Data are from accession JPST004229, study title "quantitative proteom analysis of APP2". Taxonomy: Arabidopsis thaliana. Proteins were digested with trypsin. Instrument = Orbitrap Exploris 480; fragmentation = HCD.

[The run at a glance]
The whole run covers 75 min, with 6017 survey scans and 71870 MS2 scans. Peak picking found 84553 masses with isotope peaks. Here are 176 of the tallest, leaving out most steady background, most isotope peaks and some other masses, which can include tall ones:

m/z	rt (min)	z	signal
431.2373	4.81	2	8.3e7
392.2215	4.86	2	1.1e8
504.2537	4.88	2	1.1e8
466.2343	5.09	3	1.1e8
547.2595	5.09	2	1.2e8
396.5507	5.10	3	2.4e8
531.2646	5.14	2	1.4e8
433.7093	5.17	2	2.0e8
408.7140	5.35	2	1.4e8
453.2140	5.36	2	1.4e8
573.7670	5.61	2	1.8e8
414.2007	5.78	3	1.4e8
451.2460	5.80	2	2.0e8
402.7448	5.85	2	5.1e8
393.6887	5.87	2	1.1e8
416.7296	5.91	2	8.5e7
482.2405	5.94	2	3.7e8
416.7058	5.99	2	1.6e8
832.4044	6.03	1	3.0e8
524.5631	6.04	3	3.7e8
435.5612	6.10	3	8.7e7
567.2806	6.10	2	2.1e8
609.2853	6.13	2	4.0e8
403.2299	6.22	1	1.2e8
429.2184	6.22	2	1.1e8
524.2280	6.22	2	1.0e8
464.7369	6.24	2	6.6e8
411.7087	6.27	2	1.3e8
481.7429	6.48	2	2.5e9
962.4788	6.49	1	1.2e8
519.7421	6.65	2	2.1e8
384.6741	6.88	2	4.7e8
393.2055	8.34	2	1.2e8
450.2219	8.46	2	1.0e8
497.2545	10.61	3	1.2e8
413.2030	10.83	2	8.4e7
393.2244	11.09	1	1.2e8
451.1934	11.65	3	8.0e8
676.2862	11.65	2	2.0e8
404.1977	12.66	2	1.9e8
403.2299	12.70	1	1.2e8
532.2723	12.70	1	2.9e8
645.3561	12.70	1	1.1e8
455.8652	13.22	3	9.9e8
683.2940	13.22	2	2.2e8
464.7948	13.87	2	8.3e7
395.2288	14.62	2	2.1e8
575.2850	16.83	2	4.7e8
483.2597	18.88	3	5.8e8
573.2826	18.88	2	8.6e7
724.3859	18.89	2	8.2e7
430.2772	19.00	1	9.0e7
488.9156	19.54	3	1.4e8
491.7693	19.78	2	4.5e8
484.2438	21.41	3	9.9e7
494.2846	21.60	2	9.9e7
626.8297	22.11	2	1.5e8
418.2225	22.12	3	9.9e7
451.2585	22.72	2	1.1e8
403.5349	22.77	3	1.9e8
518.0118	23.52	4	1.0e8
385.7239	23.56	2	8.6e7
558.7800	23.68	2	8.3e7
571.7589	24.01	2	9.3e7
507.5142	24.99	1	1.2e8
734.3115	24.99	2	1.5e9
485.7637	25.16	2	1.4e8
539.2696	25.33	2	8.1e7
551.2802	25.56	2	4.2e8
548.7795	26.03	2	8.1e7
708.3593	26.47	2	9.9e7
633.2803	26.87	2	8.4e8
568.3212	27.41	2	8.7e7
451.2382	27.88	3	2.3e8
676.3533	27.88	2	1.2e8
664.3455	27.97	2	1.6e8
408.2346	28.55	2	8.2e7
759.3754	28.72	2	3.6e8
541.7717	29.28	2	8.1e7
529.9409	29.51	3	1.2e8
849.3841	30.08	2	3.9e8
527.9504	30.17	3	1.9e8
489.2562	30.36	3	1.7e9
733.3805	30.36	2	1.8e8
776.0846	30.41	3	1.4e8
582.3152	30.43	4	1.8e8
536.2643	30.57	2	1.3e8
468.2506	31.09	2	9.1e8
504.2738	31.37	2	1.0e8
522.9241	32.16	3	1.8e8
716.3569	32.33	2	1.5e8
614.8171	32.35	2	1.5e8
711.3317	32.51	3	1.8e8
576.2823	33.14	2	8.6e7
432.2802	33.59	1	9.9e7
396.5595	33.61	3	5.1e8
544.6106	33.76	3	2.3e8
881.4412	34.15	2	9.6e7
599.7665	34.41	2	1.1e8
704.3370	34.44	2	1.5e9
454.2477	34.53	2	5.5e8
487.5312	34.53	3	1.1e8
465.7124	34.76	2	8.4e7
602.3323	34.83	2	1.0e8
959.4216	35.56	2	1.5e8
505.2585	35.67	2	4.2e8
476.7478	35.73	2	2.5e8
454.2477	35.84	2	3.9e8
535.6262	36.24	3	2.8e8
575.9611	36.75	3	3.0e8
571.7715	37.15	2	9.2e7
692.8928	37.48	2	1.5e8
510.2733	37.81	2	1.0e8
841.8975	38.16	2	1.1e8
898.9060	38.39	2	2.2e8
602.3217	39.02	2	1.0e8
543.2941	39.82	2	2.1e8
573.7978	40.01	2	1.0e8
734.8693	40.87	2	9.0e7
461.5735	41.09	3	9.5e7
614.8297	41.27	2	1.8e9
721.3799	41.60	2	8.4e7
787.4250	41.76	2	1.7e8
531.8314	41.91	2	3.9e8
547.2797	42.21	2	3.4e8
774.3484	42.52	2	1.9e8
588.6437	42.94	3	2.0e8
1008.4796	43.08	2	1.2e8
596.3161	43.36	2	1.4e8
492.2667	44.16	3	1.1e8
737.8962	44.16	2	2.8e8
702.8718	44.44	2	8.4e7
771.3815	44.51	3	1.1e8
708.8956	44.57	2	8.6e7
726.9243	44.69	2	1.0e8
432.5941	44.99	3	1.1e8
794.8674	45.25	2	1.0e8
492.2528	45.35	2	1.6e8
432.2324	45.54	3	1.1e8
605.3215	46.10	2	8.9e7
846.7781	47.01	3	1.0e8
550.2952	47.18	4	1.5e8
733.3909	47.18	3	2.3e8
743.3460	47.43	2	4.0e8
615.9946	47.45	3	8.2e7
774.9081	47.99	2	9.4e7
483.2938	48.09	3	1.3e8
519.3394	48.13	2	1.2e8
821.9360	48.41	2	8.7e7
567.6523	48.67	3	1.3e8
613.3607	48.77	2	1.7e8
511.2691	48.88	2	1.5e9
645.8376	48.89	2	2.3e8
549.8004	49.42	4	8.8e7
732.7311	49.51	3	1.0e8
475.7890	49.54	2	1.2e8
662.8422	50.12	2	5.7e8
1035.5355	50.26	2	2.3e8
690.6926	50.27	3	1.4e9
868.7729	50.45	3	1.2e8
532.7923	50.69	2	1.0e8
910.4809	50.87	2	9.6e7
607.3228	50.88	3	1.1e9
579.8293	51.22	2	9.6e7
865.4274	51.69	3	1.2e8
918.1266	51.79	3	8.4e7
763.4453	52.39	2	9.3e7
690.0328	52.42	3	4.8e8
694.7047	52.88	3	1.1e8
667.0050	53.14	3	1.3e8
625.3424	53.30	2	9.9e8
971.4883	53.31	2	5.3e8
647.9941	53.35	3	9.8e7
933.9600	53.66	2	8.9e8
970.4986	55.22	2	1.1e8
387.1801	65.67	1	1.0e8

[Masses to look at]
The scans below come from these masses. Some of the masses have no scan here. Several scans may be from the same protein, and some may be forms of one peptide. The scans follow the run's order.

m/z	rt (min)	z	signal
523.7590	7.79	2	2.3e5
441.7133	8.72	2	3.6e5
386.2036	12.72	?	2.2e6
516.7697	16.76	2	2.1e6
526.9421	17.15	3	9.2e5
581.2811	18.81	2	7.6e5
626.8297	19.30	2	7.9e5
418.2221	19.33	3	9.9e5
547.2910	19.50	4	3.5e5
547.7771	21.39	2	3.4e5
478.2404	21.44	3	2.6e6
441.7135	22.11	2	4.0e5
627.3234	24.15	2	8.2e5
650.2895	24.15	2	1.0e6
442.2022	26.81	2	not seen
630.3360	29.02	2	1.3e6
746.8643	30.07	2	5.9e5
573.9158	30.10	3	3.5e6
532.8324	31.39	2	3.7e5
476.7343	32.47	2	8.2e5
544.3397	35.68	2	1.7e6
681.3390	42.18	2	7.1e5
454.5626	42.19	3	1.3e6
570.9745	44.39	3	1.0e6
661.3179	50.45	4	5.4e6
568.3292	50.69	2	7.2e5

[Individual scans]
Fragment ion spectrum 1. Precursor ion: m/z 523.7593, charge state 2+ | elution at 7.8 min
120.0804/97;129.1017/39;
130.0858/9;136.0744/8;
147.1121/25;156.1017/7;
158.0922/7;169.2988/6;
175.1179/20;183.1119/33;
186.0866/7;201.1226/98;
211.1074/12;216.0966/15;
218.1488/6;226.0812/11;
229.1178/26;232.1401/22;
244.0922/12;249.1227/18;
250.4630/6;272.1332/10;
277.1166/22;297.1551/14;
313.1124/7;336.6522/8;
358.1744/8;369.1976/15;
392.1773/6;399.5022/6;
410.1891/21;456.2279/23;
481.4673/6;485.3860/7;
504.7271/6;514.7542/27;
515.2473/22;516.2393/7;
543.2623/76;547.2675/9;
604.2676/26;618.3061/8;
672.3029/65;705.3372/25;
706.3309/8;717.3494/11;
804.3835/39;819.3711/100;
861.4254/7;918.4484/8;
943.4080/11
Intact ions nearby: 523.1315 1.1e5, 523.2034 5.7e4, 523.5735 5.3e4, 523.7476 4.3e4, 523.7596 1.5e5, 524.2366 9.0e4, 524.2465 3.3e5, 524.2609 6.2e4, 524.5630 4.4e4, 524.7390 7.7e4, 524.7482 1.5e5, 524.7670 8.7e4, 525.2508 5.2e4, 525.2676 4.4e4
Assigned peaks: y2-NH3 = 201.1226, y1-H2O = 129.1017, precursor-H2O(2+) = 514.7542, y1 = 147.1121, y7 = 705.3372, precursor-NH3(2+) = 515.2473, b3-NH3 = 226.0812, y1-NH3 = 130.0858, y5 = 547.2675, y10 = 918.4484, y6 = 618.3061, a2 = 158.0922, b2 = 186.0866, y9 = 861.4254, y2 = 218.1488
First choice: QGGVSAEEAAK (prob. 0.99)
Probably co-isolated: EVFESSHGR, 2+, precursor 524.25. Ions: y1 = 175.1179, b2 = 229.1178, y2 = 232.1401, y3 = 369.1976, y4 = 456.2279, y5 = 543.2623, y6 = 672.3029, y7 = 819.3711

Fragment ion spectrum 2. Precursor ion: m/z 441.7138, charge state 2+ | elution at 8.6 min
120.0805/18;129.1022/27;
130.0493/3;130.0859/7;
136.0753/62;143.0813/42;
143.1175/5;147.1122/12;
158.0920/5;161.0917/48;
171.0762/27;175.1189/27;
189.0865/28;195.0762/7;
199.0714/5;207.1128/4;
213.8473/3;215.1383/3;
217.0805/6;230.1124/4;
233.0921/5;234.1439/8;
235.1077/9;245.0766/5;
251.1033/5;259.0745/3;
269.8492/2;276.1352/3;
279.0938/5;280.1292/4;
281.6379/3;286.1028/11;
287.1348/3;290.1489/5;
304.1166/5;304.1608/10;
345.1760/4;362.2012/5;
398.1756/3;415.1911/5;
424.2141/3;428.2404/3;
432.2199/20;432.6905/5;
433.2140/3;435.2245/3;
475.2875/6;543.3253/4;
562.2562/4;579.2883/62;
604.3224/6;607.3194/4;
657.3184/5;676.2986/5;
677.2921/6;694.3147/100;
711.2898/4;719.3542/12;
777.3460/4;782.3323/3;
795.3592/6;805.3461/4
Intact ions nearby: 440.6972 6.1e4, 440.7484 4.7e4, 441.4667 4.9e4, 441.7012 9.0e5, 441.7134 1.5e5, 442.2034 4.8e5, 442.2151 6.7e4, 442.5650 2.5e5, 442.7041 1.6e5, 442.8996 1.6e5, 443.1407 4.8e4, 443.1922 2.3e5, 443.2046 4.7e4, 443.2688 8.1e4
Assigned peaks: immonium Y = 136.0753, y1-H2O = 129.1022, y6 = 719.3542, y1 = 147.1122, y2 = 234.1439, y1-NH3 = 130.0859, y5 = 604.3224, y4 = 475.2875, y3 = 362.2012, a2 = 251.1033, b2 = 279.0938, y3-NH3 = 345.1760
First choice: YDEIQSK (prob. 0.90)

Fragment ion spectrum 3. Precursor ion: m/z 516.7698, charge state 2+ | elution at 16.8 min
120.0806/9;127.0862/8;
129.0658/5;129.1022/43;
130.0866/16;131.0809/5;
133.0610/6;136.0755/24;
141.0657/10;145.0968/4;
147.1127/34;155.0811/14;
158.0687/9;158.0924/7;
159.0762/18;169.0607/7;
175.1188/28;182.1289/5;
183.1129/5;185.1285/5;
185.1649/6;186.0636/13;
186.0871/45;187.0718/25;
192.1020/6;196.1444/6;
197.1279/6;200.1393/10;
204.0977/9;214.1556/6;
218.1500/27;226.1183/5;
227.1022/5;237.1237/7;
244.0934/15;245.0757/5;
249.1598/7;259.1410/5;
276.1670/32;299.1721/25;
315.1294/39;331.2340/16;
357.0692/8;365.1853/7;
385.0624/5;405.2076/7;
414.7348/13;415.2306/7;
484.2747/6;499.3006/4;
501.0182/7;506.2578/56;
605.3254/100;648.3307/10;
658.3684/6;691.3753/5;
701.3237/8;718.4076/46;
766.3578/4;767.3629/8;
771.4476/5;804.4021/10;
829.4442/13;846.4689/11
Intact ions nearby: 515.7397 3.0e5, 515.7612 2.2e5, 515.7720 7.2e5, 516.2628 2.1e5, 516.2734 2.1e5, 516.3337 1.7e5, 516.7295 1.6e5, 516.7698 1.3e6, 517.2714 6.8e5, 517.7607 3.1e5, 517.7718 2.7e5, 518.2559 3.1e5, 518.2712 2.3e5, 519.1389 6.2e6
Assigned peaks: y5 = 605.3254, y4 = 506.2578, y6 = 718.4076, b3 = 315.1294, y2 = 276.1670, y1 = 175.1188, b2 = 187.0718, a2 = 159.0762, internal-DQ = 244.0934, y7-H2O(2+) = 414.7348, y7-NH3 = 829.4442, y7 = 846.4689, y3 = 405.2076, y1-NH3 = 158.0924, b2-H2O = 169.0607, y2-NH3 = 259.1410
First choice: ADQIVTETR (prob. 0.99)

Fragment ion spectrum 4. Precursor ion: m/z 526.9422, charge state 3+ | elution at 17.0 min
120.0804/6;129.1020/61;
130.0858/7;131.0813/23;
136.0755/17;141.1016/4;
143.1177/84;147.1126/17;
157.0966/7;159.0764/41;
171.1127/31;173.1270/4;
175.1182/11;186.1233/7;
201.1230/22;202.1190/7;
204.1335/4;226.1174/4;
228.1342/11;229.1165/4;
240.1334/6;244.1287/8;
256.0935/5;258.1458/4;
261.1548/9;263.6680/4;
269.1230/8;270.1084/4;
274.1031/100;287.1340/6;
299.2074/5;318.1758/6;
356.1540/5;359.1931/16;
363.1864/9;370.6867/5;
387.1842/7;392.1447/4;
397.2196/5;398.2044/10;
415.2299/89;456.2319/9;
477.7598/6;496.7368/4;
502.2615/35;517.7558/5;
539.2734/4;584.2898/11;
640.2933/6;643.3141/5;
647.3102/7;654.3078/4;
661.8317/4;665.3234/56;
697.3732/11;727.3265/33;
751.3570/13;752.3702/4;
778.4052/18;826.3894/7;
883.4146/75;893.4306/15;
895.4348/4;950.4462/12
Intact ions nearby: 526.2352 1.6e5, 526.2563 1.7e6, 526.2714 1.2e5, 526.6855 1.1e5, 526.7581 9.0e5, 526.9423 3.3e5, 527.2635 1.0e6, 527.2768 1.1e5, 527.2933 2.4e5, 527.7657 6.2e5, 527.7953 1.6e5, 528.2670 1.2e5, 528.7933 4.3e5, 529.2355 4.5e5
Assigned peaks: y1-H2O = 129.1020, y1 = 147.1126, y7 = 751.3570, y2-H2O = 186.1233, y1-NH3 = 130.0858, b2-NH3 = 240.1334, b2-H2O(2+) = 120.0804, y13(2+) = 661.8317, y6 = 654.3078, y2 = 204.1335
First choice: KQLDASGKPDSFTGK (prob. 0.90)

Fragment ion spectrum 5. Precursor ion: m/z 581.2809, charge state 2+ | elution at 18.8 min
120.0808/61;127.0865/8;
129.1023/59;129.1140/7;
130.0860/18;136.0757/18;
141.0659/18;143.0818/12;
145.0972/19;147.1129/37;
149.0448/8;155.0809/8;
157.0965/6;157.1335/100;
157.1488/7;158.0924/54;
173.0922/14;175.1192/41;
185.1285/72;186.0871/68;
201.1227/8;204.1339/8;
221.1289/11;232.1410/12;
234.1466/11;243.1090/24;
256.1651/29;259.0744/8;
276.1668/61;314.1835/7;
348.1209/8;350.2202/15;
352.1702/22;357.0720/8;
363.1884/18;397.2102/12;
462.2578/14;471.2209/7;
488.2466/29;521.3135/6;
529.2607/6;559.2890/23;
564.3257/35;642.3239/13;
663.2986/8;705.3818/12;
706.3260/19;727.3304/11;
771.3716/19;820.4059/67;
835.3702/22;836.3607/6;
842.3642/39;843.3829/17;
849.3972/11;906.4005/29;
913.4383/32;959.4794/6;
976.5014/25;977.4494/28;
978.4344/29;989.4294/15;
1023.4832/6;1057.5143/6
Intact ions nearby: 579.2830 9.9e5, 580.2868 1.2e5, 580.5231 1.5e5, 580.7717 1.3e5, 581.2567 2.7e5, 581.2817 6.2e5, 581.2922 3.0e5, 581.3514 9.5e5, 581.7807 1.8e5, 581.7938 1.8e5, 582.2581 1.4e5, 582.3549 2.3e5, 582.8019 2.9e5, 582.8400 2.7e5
Assigned peaks: a2 = 157.1335, b2 = 185.1285, y2 = 276.1668, y1-NH3 = 158.0924, y1 = 175.1192, y9-CH4SO = 913.4383, y4 = 488.2466, b3 = 256.1651, y8 = 906.4005, y5 = 559.2890, y7 = 835.3702, y6 = 706.3260, b8 = 771.3716, y6-CH4SO = 642.3239, internal-AEM(ox) = 348.1209, immonium R = 129.1140, y4-NH3 = 471.2209
First choice: ALAAEM(ox)APDTR (prob. 0.99)

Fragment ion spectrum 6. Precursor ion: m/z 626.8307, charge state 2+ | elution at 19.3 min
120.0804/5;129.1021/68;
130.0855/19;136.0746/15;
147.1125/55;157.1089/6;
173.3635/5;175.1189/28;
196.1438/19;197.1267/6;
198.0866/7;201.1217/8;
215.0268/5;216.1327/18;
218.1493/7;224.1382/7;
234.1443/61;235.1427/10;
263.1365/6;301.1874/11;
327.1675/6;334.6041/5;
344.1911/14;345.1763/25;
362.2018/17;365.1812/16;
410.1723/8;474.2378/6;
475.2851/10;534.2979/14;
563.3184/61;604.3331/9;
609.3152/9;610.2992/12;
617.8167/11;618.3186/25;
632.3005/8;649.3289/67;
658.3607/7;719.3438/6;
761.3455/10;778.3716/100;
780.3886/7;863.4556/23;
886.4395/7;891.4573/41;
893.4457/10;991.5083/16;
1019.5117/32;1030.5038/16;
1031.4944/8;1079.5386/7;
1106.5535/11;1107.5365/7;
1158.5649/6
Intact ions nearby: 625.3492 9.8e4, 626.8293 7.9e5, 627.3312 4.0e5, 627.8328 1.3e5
Relative to scan 2, this peptide measures about 370.23 Da heavier. Recurring here: scan 2's y1, y2, y3, y4, y5 and y6. Shifted by that mass: scan 2's b2 to 649.3289 (b5 here).
Assigned peaks: b6 = 778.3716, y1-H2O = 129.1021, b5 = 649.3289, y2 = 234.1443, y1 = 147.1125, b7 = 891.4573, b8 = 1019.5117, y3-NH3 = 345.1763, precursor-NH3(2+) = 618.3186, a7 = 863.4556, y1-NH3 = 130.0855, y2-H2O = 216.1327, y3 = 362.2018, immonium Y = 136.0746, b4 = 534.2979, y3-H2O = 344.1911, b9 = 1106.5535, precursor-H2O(2+) = 617.8167, b6-NH3 = 761.3455, y4 = 475.2851, y5 = 604.3331, b5-NH3 = 632.3005, y9-NH3 = 1079.5386, y6 = 719.3438
First choice: RLTYDEIQSK (prob. 0.99)

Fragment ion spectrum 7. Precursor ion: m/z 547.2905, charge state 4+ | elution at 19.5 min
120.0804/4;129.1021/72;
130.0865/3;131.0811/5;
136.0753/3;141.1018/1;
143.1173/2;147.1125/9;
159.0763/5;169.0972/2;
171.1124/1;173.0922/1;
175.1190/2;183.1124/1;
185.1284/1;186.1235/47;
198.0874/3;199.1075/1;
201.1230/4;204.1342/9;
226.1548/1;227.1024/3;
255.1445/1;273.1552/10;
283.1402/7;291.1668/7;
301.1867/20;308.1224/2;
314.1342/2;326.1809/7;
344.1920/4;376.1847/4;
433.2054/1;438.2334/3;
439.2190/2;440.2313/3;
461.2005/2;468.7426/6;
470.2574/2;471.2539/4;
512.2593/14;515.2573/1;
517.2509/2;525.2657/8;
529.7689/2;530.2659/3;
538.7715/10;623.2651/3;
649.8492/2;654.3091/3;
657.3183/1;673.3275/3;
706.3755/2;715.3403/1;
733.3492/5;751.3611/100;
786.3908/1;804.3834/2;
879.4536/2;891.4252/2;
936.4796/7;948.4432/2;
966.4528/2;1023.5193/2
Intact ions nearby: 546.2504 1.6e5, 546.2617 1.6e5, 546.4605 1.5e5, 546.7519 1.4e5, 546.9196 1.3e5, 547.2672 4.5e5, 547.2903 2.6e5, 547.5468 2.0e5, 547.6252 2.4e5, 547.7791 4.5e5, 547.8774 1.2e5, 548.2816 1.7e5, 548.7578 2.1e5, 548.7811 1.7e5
Compared with scan 4, the neutral mass is about 607.33 Da heavier. The peaks in common include that scan's y1, y2, y6 and y7.
Assigned peaks: y7 = 751.3611, y1-H2O = 129.1021, y2-H2O = 186.1235, y10(2+) = 512.2593, y11-H2O(2+) = 538.7715, internal-SGK = 273.1552, y1 = 147.1125, y2 = 204.1342, y9 = 936.4796, y9(2+) = 468.7426, internal-AS = 159.0763, y7-H2O = 733.3492, internal-AS-CO = 131.0811, y7(2+) = 376.1847, immonium F = 120.0804, internal-TV = 201.1230, internal-ASGK = 344.1920, y1-NH3 = 130.0865, y8(2+) = 440.2313, y6 = 654.3091, y10 = 1023.5193, y8 = 879.4536, internal-TV-H2O = 183.1124, internal-SGK-H2O = 255.1445, internal-KP = 226.1548
First choice: FLFTVKQLDASGKPDSFTGK (prob. 0.90)

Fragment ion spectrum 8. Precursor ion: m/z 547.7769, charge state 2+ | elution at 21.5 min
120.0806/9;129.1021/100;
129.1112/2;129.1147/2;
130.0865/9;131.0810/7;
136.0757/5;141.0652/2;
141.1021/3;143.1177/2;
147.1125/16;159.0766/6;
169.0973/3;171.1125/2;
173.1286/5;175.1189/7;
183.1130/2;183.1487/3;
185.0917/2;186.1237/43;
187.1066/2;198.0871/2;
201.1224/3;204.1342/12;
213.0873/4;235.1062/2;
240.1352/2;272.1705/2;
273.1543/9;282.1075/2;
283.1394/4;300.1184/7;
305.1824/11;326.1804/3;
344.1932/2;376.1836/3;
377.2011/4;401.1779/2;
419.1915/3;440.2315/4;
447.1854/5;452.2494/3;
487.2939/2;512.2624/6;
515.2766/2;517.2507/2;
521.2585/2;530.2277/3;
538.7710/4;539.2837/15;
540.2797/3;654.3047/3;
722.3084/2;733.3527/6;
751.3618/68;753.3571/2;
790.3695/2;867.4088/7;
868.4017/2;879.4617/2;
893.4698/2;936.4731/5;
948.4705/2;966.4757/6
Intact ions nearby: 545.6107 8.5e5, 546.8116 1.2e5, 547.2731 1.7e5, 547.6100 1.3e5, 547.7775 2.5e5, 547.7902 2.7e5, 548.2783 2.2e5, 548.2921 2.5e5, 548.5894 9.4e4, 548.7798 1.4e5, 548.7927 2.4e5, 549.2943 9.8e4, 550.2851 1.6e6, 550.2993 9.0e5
Against scan 4, this peptide measures about 484.27 Da lighter. The peaks in common include scan 4's y1, y2, y6 and y7.
Assigned peaks: y1-H2O = 129.1021, y7 = 751.3618, y2-H2O = 186.1237, y1 = 147.1125, y5 = 539.2837, y2 = 204.1342, y3 = 305.1824, immonium F = 120.0806, y1-NH3 = 130.0865, internal-SGK = 273.1543, a2 = 131.0810, internal-PDS = 300.1184, b2 = 159.0766, y7-H2O = 733.3527, y10(2+) = 512.2624, y9 = 936.4731, internal-PDSF = 447.1854, internal-PD = 213.0873, y8(2+) = 440.2315, precursor-H2O(2+) = 538.7710, b4-H2O = 326.1804, y7(2+) = 376.1836, y6 = 654.3047, y4 = 452.2494, internal-PDS-H2O = 282.1075, b3-H2O = 198.0871, b8 = 790.3695, internal-SF = 235.1062, y2-NH3 = 187.1066, b4 = 344.1932, y8 = 879.4617, b2-H2O = 141.0652, internal-PD-CO = 185.0917
First choice: ASGKPDSFTGK (prob. 0.99)

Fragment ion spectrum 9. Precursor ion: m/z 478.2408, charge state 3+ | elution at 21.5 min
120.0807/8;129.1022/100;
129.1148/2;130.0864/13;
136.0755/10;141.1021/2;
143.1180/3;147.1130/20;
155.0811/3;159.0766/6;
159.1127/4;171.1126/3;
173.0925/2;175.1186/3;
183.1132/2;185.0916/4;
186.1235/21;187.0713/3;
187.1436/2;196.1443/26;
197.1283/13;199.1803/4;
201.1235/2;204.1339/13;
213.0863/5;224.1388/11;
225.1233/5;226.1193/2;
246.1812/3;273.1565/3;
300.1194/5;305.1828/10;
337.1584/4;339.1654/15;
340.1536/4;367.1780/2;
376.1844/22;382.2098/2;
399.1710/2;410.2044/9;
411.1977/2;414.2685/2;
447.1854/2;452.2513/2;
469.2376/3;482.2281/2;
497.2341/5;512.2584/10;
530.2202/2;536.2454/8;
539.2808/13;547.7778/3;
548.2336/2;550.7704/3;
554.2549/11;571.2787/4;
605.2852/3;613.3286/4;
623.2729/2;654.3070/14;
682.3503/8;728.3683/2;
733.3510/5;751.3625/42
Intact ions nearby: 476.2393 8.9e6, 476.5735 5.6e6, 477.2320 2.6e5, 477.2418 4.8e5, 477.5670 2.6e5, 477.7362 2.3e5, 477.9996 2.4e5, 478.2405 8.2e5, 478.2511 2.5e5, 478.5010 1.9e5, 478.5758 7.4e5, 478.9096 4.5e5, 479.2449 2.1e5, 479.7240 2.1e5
Against scan 4, this peptide measures about 146.10 Da lighter. The peaks in common include scan 4's y1, y2, y6 and y7.
Assigned peaks: y1-H2O = 129.1022, y7 = 751.3625, y7(2+) = 376.1844, y2-H2O = 186.1235, y1 = 147.1130, b3 = 339.1654, y6 = 654.3070, y5 = 539.2808, y1-NH3 = 130.0864, y2 = 204.1339, b6 = 554.2549, b2-H2O = 224.1388, y10(2+) = 512.2584, y3 = 305.1828, b4 = 410.2044, b7 = 682.3503, immonium F = 120.0807, b6-H2O = 536.2454, internal-AS = 159.0766, y7-H2O = 733.3510, b2-NH3 = 225.1233, internal-PDS = 300.1194, b5 = 497.2341, internal-PD = 213.0863, internal-PD-CO = 185.0916, a5 = 469.2376, y11(2+) = 547.7778, internal-SGK = 273.1565, y7-H2O(2+) = 367.1780, a4 = 382.2098, internal-PDSFT = 548.2336, b10-H2O(2+) = 482.2281, y4 = 452.2513, internal-PDSF = 447.1854
First choice: QLD(-h2o)ASGKPDSFTGK (prob. 0.85); alternatively other (prob. 0.15)

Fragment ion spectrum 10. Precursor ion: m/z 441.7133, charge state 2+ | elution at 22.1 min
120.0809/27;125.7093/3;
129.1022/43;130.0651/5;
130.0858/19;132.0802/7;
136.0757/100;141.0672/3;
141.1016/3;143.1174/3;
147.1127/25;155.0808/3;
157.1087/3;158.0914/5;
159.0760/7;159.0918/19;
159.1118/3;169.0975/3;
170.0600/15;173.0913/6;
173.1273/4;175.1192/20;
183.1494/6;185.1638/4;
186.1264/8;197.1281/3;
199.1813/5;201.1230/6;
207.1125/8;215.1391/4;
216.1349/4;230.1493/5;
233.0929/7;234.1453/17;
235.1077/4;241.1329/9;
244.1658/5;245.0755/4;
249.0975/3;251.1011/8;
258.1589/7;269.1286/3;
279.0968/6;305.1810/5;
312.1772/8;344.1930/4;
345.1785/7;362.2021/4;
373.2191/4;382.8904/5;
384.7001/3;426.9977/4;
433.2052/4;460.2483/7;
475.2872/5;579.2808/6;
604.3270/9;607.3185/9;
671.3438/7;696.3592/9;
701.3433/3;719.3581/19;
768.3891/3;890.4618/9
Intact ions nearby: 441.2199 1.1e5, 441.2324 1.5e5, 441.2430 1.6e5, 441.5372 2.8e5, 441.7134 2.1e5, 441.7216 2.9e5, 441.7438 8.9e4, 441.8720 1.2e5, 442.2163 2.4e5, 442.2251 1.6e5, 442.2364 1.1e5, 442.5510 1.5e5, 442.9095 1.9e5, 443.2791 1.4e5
The same precursor as scan 2, but 13 min later. The peaks in common include scan 2's b2, y1, y2, y3, y4, y5 and y6.
Assigned peaks: immonium Y = 136.0757, y1-H2O = 129.1022, y1 = 147.1127, y1-NH3 = 130.0858, y6 = 719.3581, y2 = 234.1453, y5 = 604.3270, a2 = 251.1011, y3-NH3 = 345.1785, b2 = 279.0968, y4 = 475.2872, precursor-NH3(2+) = 433.2052, y3 = 362.2021, y2-H2O = 216.1349, y3-H2O = 344.1930, y6-H2O = 701.3433
First choice: YDEIQSK (prob. 0.99)

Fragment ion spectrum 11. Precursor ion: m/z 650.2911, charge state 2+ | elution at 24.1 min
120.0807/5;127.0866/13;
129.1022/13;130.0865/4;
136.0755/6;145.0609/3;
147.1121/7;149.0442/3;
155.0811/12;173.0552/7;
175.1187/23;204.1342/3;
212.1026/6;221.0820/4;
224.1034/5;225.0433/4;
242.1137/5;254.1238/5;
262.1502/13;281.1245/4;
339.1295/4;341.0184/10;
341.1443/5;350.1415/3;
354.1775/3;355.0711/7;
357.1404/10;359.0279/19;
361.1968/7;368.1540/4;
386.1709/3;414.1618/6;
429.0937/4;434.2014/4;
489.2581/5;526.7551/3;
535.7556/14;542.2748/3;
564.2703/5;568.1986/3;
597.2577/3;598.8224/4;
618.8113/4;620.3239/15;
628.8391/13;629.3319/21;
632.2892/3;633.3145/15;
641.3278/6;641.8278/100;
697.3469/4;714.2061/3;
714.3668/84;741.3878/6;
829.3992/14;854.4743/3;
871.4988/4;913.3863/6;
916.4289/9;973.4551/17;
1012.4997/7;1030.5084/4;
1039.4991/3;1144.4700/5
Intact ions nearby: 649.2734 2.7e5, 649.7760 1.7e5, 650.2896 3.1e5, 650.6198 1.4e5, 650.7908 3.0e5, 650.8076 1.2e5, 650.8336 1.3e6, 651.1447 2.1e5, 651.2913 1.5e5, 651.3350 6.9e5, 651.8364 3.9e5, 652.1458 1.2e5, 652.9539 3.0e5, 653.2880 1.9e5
Assigned peaks: y5 = 714.3668, y1 = 175.1187, y8 = 973.4551, y6 = 829.3992, y9(2+) = 535.7556, internal-PGSD = 357.1404, y7 = 916.4289, y2 = 361.1968, b2 = 173.0552, internal-GPG = 212.1026, y3 = 489.2581, internal-PGS = 242.1137, y10(2+) = 564.2703, internal-DPQ = 341.1443, internal-PGS-H2O = 224.1034, y5-NH3 = 697.3469, y9-H2O(2+) = 526.7551, b7-H2O = 568.1986, internal-PQQ = 354.1775, a2 = 145.0609
First choice: GDGPGSDPQQWR (prob. 0.99)

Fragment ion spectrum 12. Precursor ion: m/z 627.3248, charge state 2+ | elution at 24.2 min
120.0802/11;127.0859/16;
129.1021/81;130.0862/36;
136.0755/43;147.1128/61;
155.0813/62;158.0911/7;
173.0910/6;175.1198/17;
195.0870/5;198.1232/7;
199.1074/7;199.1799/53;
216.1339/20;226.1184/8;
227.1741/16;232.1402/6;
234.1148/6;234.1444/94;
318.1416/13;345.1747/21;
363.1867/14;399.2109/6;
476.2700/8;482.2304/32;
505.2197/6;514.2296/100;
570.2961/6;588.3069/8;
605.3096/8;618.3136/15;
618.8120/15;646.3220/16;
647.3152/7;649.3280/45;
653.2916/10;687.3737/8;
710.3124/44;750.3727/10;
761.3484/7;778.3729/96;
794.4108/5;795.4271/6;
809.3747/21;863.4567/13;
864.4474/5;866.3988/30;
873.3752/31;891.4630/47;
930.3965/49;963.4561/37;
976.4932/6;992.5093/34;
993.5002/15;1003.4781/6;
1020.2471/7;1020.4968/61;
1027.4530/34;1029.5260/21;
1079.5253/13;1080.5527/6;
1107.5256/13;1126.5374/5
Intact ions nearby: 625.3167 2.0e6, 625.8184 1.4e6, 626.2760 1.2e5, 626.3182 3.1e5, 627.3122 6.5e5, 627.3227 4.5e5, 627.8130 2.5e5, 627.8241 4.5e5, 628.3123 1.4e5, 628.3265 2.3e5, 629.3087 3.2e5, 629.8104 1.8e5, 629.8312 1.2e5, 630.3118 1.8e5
Relative to scan 6, this peptide measures about 0.99 Da heavier. Recurring here: scan 6's b5, b6, b7, y1 and y2. Moved by the same mass: that scan's b8 to 1020.4968, b9 to 1107.5256, y3 to 363.1867, y4 to 476.2700, y5 to 605.3096.
Assigned peaks: b6 = 778.3729, y2 = 234.1444, y1-H2O = 129.1021, b8 = 1020.4968, y1 = 147.1128, b7 = 891.4630, b5 = 649.3280, immonium Y = 136.0755, y1-NH3 = 130.0862, a8 = 992.5093, y3-H2O = 345.1747, y2-H2O = 216.1339, precursor-NH3(2+) = 618.8120, precursor-H2O(2+) = 618.3136, y3 = 363.1867, y9-H2O = 1079.5253, a7 = 863.4567, b9 = 1107.5256, a6 = 750.3727, y5 = 605.3096, y4 = 476.2700, b6-NH3 = 761.3484, b8-NH3 = 1003.4781
First choice: RLTYDEIQ(deam)SK (prob. 0.98)

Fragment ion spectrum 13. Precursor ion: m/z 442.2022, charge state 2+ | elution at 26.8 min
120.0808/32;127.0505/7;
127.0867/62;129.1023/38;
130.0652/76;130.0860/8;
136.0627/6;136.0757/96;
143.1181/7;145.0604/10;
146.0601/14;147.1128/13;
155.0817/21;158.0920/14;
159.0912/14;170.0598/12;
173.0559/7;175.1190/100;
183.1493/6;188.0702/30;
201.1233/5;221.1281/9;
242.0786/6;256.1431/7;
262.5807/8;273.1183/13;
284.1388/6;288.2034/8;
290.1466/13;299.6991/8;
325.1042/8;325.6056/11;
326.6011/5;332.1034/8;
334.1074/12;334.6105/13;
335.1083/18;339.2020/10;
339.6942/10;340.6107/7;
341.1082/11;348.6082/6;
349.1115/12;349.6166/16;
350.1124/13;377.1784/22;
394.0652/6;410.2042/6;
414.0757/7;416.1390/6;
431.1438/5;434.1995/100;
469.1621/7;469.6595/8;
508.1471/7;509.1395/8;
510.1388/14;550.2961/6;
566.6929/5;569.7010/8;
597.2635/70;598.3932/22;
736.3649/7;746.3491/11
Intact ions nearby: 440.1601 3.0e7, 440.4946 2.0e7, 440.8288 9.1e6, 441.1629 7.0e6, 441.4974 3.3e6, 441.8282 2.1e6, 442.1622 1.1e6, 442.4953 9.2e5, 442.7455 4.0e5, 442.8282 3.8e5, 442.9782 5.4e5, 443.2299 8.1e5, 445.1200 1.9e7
Assigned peaks: y1 = 175.1190, immonium F = 120.0808, y1-NH3 = 158.0920, b3 = 334.1074, y2 = 288.2034, y6 = 736.3649, precursor-CH4SO(2+) = 410.2042, y4 = 550.2961
First choice: M(ox)GEDFLR (prob. 0.90)

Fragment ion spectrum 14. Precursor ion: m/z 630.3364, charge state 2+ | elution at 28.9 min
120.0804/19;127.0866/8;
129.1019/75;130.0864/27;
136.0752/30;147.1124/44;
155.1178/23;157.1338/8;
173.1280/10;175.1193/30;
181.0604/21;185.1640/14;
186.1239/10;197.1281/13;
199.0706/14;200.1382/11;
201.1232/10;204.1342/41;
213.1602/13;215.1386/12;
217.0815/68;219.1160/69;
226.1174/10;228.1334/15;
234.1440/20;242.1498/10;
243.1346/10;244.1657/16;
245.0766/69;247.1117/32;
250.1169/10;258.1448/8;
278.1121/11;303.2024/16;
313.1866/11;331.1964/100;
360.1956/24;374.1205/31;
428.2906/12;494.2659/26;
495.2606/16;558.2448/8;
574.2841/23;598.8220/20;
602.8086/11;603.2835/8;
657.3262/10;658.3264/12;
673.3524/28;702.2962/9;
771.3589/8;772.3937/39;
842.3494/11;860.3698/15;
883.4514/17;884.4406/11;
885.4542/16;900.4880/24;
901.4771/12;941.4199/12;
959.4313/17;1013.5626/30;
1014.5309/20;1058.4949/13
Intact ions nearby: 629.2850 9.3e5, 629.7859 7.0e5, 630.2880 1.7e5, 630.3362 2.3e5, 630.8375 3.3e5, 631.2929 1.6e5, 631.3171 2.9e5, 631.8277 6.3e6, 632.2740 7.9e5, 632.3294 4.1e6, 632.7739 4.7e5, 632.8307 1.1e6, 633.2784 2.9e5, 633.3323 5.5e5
Assigned peaks: y1-H2O = 129.1019, a2 = 219.1160, y1 = 147.1124, b2 = 247.1117, y9 = 1013.5626, y6 = 673.3524, y1-NH3 = 130.0864, b3 = 360.1956, y8 = 900.4880, y5 = 574.2841, y8-NH3 = 883.4514, y2 = 244.1657
First choice: M(ox)VIQVVSENPK (prob. 0.99)

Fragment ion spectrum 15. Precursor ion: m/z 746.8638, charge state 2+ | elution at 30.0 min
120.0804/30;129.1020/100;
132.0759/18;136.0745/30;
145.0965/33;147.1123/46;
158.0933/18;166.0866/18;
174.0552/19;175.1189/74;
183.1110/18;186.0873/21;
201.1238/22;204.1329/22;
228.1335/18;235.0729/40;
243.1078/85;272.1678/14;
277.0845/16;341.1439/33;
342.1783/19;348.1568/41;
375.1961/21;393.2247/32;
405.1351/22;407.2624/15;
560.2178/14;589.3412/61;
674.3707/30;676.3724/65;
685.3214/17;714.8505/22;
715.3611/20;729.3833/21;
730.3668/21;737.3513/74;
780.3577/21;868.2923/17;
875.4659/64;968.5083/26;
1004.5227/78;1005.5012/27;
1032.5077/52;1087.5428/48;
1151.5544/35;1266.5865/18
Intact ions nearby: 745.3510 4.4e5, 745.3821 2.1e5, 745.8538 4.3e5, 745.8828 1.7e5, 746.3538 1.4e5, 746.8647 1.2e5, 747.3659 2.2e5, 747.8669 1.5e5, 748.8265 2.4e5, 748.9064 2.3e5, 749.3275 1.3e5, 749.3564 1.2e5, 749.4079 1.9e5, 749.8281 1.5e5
Assigned peaks: b3 = 243.1078, y9 = 1004.5227, y1 = 175.1189, y6 = 676.3724, y8 = 875.4659, y5 = 589.3412, y10 = 1151.5544, y3 = 393.2247, immonium F = 120.0804, b4 = 342.1783, y1-NH3 = 158.0933
First choice: GGQVM(ox)EQASPVFAR (prob. 0.99)

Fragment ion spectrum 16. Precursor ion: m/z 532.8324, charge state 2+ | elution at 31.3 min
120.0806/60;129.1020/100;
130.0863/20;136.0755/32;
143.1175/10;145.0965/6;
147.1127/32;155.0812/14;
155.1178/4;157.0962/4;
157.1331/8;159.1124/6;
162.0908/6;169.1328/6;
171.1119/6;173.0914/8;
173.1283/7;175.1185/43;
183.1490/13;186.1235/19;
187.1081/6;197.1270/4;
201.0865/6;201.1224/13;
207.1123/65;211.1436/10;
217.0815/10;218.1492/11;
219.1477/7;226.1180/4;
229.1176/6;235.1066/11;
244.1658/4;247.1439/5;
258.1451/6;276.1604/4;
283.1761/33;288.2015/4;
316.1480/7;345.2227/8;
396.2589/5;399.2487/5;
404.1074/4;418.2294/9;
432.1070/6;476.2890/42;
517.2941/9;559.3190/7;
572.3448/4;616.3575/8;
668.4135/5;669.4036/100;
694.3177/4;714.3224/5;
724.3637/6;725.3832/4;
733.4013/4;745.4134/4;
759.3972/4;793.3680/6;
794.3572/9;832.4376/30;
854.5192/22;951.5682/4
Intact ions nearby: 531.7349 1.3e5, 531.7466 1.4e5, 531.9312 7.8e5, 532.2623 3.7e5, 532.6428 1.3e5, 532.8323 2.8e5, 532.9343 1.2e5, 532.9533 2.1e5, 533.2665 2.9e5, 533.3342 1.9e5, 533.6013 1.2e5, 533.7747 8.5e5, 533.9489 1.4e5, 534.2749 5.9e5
Assigned peaks: y6 = 669.4036, y1 = 175.1185, y9(2+) = 476.2890, internal-PGK = 283.1761, y8 = 854.5192, a2 = 183.1490, b2 = 211.1436, b4 = 396.2589, y7(2+) = 399.2487, y2 = 288.2015, y9 = 951.5682, y5 = 572.3448
First choice: LPGKPGNLLR (prob. 0.99)

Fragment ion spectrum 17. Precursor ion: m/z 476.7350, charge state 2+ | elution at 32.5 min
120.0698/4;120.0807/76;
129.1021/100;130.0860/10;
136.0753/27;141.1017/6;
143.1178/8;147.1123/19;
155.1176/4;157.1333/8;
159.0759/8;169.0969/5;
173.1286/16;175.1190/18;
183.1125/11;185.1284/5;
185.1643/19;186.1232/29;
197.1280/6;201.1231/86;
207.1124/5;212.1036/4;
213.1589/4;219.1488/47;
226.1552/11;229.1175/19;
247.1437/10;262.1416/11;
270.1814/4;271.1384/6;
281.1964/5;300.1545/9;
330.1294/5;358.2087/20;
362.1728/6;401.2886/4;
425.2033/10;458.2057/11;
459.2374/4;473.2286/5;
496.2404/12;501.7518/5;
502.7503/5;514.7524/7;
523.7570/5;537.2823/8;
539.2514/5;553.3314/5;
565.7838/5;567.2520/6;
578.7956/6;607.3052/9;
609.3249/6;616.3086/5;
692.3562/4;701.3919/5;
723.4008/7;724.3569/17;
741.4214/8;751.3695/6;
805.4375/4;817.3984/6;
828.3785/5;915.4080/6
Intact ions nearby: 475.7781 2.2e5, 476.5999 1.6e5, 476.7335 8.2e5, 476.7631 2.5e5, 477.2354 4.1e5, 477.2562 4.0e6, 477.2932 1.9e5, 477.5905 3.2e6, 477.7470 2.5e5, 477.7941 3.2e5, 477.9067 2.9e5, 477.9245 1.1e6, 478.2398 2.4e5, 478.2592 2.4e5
Assigned peaks: y1-H2O = 129.1021, a2 = 201.1231, immonium Y = 136.0753, b2 = 229.1175, y1 = 147.1123, y6 = 724.3569, y4 = 496.2404, y2 = 262.1416, y1-NH3 = 130.0860, y3 = 425.2033, internal-DIA = 300.1545, y5 = 609.3249
First choice: DLDIAYDK (prob. 0.99)

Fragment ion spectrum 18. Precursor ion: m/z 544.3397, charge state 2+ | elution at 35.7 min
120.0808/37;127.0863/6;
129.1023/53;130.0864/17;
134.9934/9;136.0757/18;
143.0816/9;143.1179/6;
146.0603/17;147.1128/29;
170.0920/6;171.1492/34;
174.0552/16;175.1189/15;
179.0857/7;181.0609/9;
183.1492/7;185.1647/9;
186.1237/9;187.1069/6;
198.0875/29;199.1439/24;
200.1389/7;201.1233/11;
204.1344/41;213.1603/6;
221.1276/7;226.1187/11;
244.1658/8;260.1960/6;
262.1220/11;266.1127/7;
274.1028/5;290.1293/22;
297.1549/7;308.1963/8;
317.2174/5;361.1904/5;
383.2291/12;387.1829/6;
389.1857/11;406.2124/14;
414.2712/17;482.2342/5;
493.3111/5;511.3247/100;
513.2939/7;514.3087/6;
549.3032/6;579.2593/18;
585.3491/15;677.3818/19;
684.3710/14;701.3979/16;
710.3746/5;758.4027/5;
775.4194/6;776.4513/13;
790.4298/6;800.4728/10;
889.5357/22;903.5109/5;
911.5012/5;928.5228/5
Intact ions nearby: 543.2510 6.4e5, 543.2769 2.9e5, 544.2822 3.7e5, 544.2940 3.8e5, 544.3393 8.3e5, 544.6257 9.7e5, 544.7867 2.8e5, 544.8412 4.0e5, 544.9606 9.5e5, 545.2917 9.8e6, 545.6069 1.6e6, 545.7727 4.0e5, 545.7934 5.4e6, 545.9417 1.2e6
Assigned peaks: y1-H2O = 129.1023, a2 = 171.1492, y1 = 147.1128, b2 = 199.1439, y9 = 889.5357, y7 = 677.3818, y1-NH3 = 130.0864, y8 = 776.4513
First choice: VVLVSSVGVTK (prob. 0.99)

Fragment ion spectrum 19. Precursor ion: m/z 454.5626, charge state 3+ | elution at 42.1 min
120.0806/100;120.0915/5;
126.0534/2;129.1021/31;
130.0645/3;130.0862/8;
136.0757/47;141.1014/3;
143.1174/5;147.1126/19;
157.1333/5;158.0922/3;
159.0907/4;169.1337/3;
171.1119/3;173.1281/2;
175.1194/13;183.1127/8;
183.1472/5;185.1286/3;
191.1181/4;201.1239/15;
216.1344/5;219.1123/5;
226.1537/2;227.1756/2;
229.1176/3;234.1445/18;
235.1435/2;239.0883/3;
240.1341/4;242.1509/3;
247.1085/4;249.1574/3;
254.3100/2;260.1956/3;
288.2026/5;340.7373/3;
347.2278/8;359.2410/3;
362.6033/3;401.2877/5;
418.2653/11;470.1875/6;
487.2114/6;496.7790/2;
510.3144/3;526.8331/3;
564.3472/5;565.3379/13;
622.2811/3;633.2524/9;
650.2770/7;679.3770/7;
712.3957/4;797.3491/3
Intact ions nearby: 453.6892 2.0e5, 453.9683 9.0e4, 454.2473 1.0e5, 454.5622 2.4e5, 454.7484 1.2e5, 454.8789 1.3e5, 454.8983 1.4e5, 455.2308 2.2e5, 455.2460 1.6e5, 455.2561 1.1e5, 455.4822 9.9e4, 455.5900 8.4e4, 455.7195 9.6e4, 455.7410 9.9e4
Assigned peaks: immonium F = 120.0806, immonium Y = 136.0757, y1-H2O = 129.1021, y1 = 147.1126, y2 = 234.1445, y4-NH3(2+) = 201.1239, y5 = 565.3379, y4 = 418.2653, b5-NH3 = 633.2524, y1-NH3 = 130.0862, y3 = 347.2278, b5 = 650.2770, b4 = 487.2114, b4-NH3 = 470.1875, internal-AL-CO = 157.1333, internal-FA = 219.1123, y2-H2O = 216.1344, internal-FA-CO = 191.1181, y6 = 712.3957, b2-H2O = 240.1341, internal-AL = 185.1286, a5 = 622.2811, b6 = 797.3491
First choice: KEDNYFFALSK (prob. 0.99)

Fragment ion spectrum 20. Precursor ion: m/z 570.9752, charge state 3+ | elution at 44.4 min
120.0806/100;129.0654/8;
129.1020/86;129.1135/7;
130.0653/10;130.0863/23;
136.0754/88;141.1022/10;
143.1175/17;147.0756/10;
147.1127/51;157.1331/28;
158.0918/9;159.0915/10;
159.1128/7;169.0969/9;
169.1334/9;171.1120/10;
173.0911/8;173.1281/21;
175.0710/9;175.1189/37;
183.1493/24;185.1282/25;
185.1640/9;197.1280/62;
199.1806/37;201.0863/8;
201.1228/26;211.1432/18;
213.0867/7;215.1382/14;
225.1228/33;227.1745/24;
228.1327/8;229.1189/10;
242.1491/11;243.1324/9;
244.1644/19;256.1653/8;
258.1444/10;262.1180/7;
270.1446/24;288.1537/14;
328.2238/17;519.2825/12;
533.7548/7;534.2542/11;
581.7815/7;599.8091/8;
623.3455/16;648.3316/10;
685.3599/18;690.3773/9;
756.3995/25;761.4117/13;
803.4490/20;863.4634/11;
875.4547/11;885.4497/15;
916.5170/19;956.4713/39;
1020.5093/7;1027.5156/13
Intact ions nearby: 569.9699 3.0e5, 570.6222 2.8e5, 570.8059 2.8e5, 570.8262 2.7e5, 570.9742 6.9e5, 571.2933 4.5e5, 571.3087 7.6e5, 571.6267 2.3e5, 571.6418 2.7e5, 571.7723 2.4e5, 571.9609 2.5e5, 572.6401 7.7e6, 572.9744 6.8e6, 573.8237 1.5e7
Assigned peaks: y1-H2O = 129.1020, y1 = 147.1127, b3-H2O = 270.1446, y1-NH3 = 130.0863, y14-H2O(2+) = 803.4490, y5 = 623.3455, b3 = 288.1537, y9-NH3(2+) = 534.2542, a2 = 147.0756, y2-H2O = 258.1444, b2 = 175.0710, y9-H2O(2+) = 533.7548, y9-CH4SO = 1020.5093
First choice: SSILLLQDM(ox)APHLEK (prob. 0.90)
Probably co-isolated: LAAEAYSIFR, 2+, precursor 570.81. Ions: y1 = 175.1189, b2 = 185.1282, b3 = 256.1653, y6 = 756.3995, y7 = 885.4497, y9 = 1027.5156

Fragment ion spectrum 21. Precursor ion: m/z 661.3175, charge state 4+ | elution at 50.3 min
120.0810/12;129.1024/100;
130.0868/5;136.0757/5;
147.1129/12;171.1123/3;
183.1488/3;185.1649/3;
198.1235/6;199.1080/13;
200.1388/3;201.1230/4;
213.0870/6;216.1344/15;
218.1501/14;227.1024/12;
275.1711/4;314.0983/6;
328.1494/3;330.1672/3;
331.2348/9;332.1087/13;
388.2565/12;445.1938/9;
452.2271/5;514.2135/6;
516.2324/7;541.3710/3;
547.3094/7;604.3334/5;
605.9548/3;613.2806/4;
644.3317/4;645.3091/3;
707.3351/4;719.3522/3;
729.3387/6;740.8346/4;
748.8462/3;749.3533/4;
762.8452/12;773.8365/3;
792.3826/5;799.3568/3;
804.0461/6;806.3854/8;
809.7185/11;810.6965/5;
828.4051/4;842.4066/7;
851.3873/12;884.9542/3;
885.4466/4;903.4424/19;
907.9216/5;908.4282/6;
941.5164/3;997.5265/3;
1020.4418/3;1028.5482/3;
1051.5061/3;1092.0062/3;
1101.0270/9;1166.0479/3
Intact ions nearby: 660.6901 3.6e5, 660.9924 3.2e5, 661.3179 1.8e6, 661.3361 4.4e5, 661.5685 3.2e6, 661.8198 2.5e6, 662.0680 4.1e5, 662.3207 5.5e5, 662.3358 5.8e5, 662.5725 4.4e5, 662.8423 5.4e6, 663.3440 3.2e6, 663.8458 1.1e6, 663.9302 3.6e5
Assigned peaks: y1-H2O = 129.1024, y9 = 903.4424, b2 = 216.1344, y2 = 218.1501, b2-NH3 = 199.1080, internal-DTD = 332.1087, y4 = 388.2565, immonium F = 120.0810, y16(2+) = 851.3873, y1 = 147.1129, y21(2+) = 1101.0270, internal-DTDL = 445.1938, y8 = 806.3854, b7 = 729.3387, y17(2+) isotope = 908.4282, internal-PETGE = 514.2135, internal-DTD-H2O = 314.0983, b2-H2O = 198.1235, y1-NH3 = 130.0868, y17(2+) = 907.9216, y6 = 604.3334, y9(2+) = 452.2271, b8 = 828.4051, b14-H2O(2+) = 740.8346, internal-PETGEV = 613.2806, y3 = 275.1711, y9-H2O = 885.4466, y2-NH3 = 201.1230, y21-H2O(2+) = 1092.0062, internal-PET = 328.1494, y7 = 719.3522, y2-H2O = 200.1388, internal-TDL = 330.1672
First choice: SKPETGEVIGVFESLQPSDTDLGAK with a calcium ion in place of two protons (+37.947 Da); the site is not settled (prob. 0.90)

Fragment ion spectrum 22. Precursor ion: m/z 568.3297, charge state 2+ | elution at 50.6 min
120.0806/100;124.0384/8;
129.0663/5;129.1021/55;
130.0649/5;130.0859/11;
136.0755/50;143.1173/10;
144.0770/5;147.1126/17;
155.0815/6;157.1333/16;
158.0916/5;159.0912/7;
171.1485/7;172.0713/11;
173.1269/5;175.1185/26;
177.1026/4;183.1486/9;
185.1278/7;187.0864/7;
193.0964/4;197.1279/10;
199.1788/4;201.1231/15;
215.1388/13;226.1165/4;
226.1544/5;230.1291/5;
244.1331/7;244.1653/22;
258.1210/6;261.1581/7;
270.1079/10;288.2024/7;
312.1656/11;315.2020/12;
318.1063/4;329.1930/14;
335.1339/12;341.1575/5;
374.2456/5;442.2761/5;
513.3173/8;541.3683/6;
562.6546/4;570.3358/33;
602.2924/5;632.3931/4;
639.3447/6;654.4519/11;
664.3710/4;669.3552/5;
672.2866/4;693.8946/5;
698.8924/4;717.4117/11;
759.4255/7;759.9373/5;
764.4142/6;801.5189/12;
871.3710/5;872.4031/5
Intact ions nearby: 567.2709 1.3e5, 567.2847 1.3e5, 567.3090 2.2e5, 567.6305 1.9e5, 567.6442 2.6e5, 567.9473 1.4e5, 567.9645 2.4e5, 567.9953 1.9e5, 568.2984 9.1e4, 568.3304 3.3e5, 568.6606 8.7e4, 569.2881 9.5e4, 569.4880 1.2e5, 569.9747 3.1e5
Assigned peaks: immonium F = 120.0806, y1-H2O = 129.1021, immonium Y = 136.0755, y2 = 244.1653, y1 = 147.1126, y7 = 801.5189, y3 = 315.2020, b3 = 335.1339, y6 = 654.4519, b2 = 172.0713, y1-NH3 = 130.0859, y5 = 541.3683, internal-FLL = 374.2456, a2 = 144.0770, y2-H2O = 226.1544, b3-NH3 = 318.1063
First choice: NGYFLLLAPK (prob. 0.99)

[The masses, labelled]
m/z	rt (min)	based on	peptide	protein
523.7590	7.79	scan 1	QGGVSAEEAAK	OVA1
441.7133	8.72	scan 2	YDEIQSK	PSBO1 (or a close relative)
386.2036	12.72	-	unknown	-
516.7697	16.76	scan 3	ADQIVTETR	GATB
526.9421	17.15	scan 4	KQLDASGKPDSFTGK	PSBO1
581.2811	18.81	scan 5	ALAAEM(ox)APDTR	SDRA
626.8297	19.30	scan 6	RLTYDEIQSK	PSBO1 (or a close relative)
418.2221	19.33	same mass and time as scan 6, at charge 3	RLTYDEIQSK	PSBO1 (or a close relative)
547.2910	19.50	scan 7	FLFTVKQLDASGKPDSFTGK	PSBO1
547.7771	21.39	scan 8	ASGKPDSFTGK	PSBO1
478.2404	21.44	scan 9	QLD(-h2o)ASGKPDSFTGK	PSBO1
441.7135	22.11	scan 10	YDEIQSK	PSBO1 (or a close relative)
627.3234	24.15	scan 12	RLTYDEIQ(deam)SK	PSBO1 (or a close relative)
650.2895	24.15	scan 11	GDGPGSDPQQWR	NAD(P)-binding domain-containing protein (A0A654FUJ6)
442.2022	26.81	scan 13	M(ox)GEDFLR	NAD(P)-binding domain-containing protein (A0A654FUJ6)
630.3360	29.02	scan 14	M(ox)VIQVVSENPK	GATB
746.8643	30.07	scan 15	GGQVM(ox)EQASPVFAR	OVA1
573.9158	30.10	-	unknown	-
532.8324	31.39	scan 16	LPGKPGNLLR	RPL3A
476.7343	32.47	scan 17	DLDIAYDK	OVA1
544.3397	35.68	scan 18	VVLVSSVGVTK	NAD(P)-binding domain-containing protein (A0A654FUJ6)
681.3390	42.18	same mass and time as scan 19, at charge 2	KEDNYFFALSK	OVA1
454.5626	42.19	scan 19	KEDNYFFALSK	OVA1
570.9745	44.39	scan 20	SSILLLQDM(ox)APHLEK	SDRA
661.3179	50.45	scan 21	SKPETGEVIGVFESLQPSDTDLGAK, carrying a calcium ion in place of two protons (+37.947 Da) at an undetermined site	PSBO1 (or a close relative)
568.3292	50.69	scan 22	NGYFLLLAPK	AGP31

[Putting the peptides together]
- Scans 1, 15, 17 and 19: 4 peptides of Methionine--tRNA ligase, chloroplastic/mitochondrial (OVA1, Q9M2T9). These scans cover residues 150-157, 222-232, 503-513 and 566-579 of its 616 residues.
- Scans 2, 4, 6, 7, 8, 9, 10, 12 and 21: 7 peptides of Oxygen-evolving enhancer protein 1-1, chloroplastic (PSBO1, P23321). These scans cover residues 91-100, 211-230 and 292-316 of its 332 residues. 3 of the peptides could also come from a close relative.
- Scans 3 and 14: 2 peptides of Glutamyl-tRNA(Gln) amidotransferase subunit B, chloroplastic/mitochondrial (GATB, Q9FV81). These scans cover residues 313-321 and 495-505 of its 550 residues.
- Scans 5 and 20: 2 peptides of Short-chain dehydrogenase/reductase SDRA (SDRA, Q9S9W2). These scans cover residues 123-137 and 172-182 of its 254 residues.
- Scans 11, 13 and 18: 3 peptides of NAD(P)-binding domain-containing protein (At4g31530, A0A654FUJ6). These scans cover residues 188-198, 218-224 and 304-315 of its 324 residues.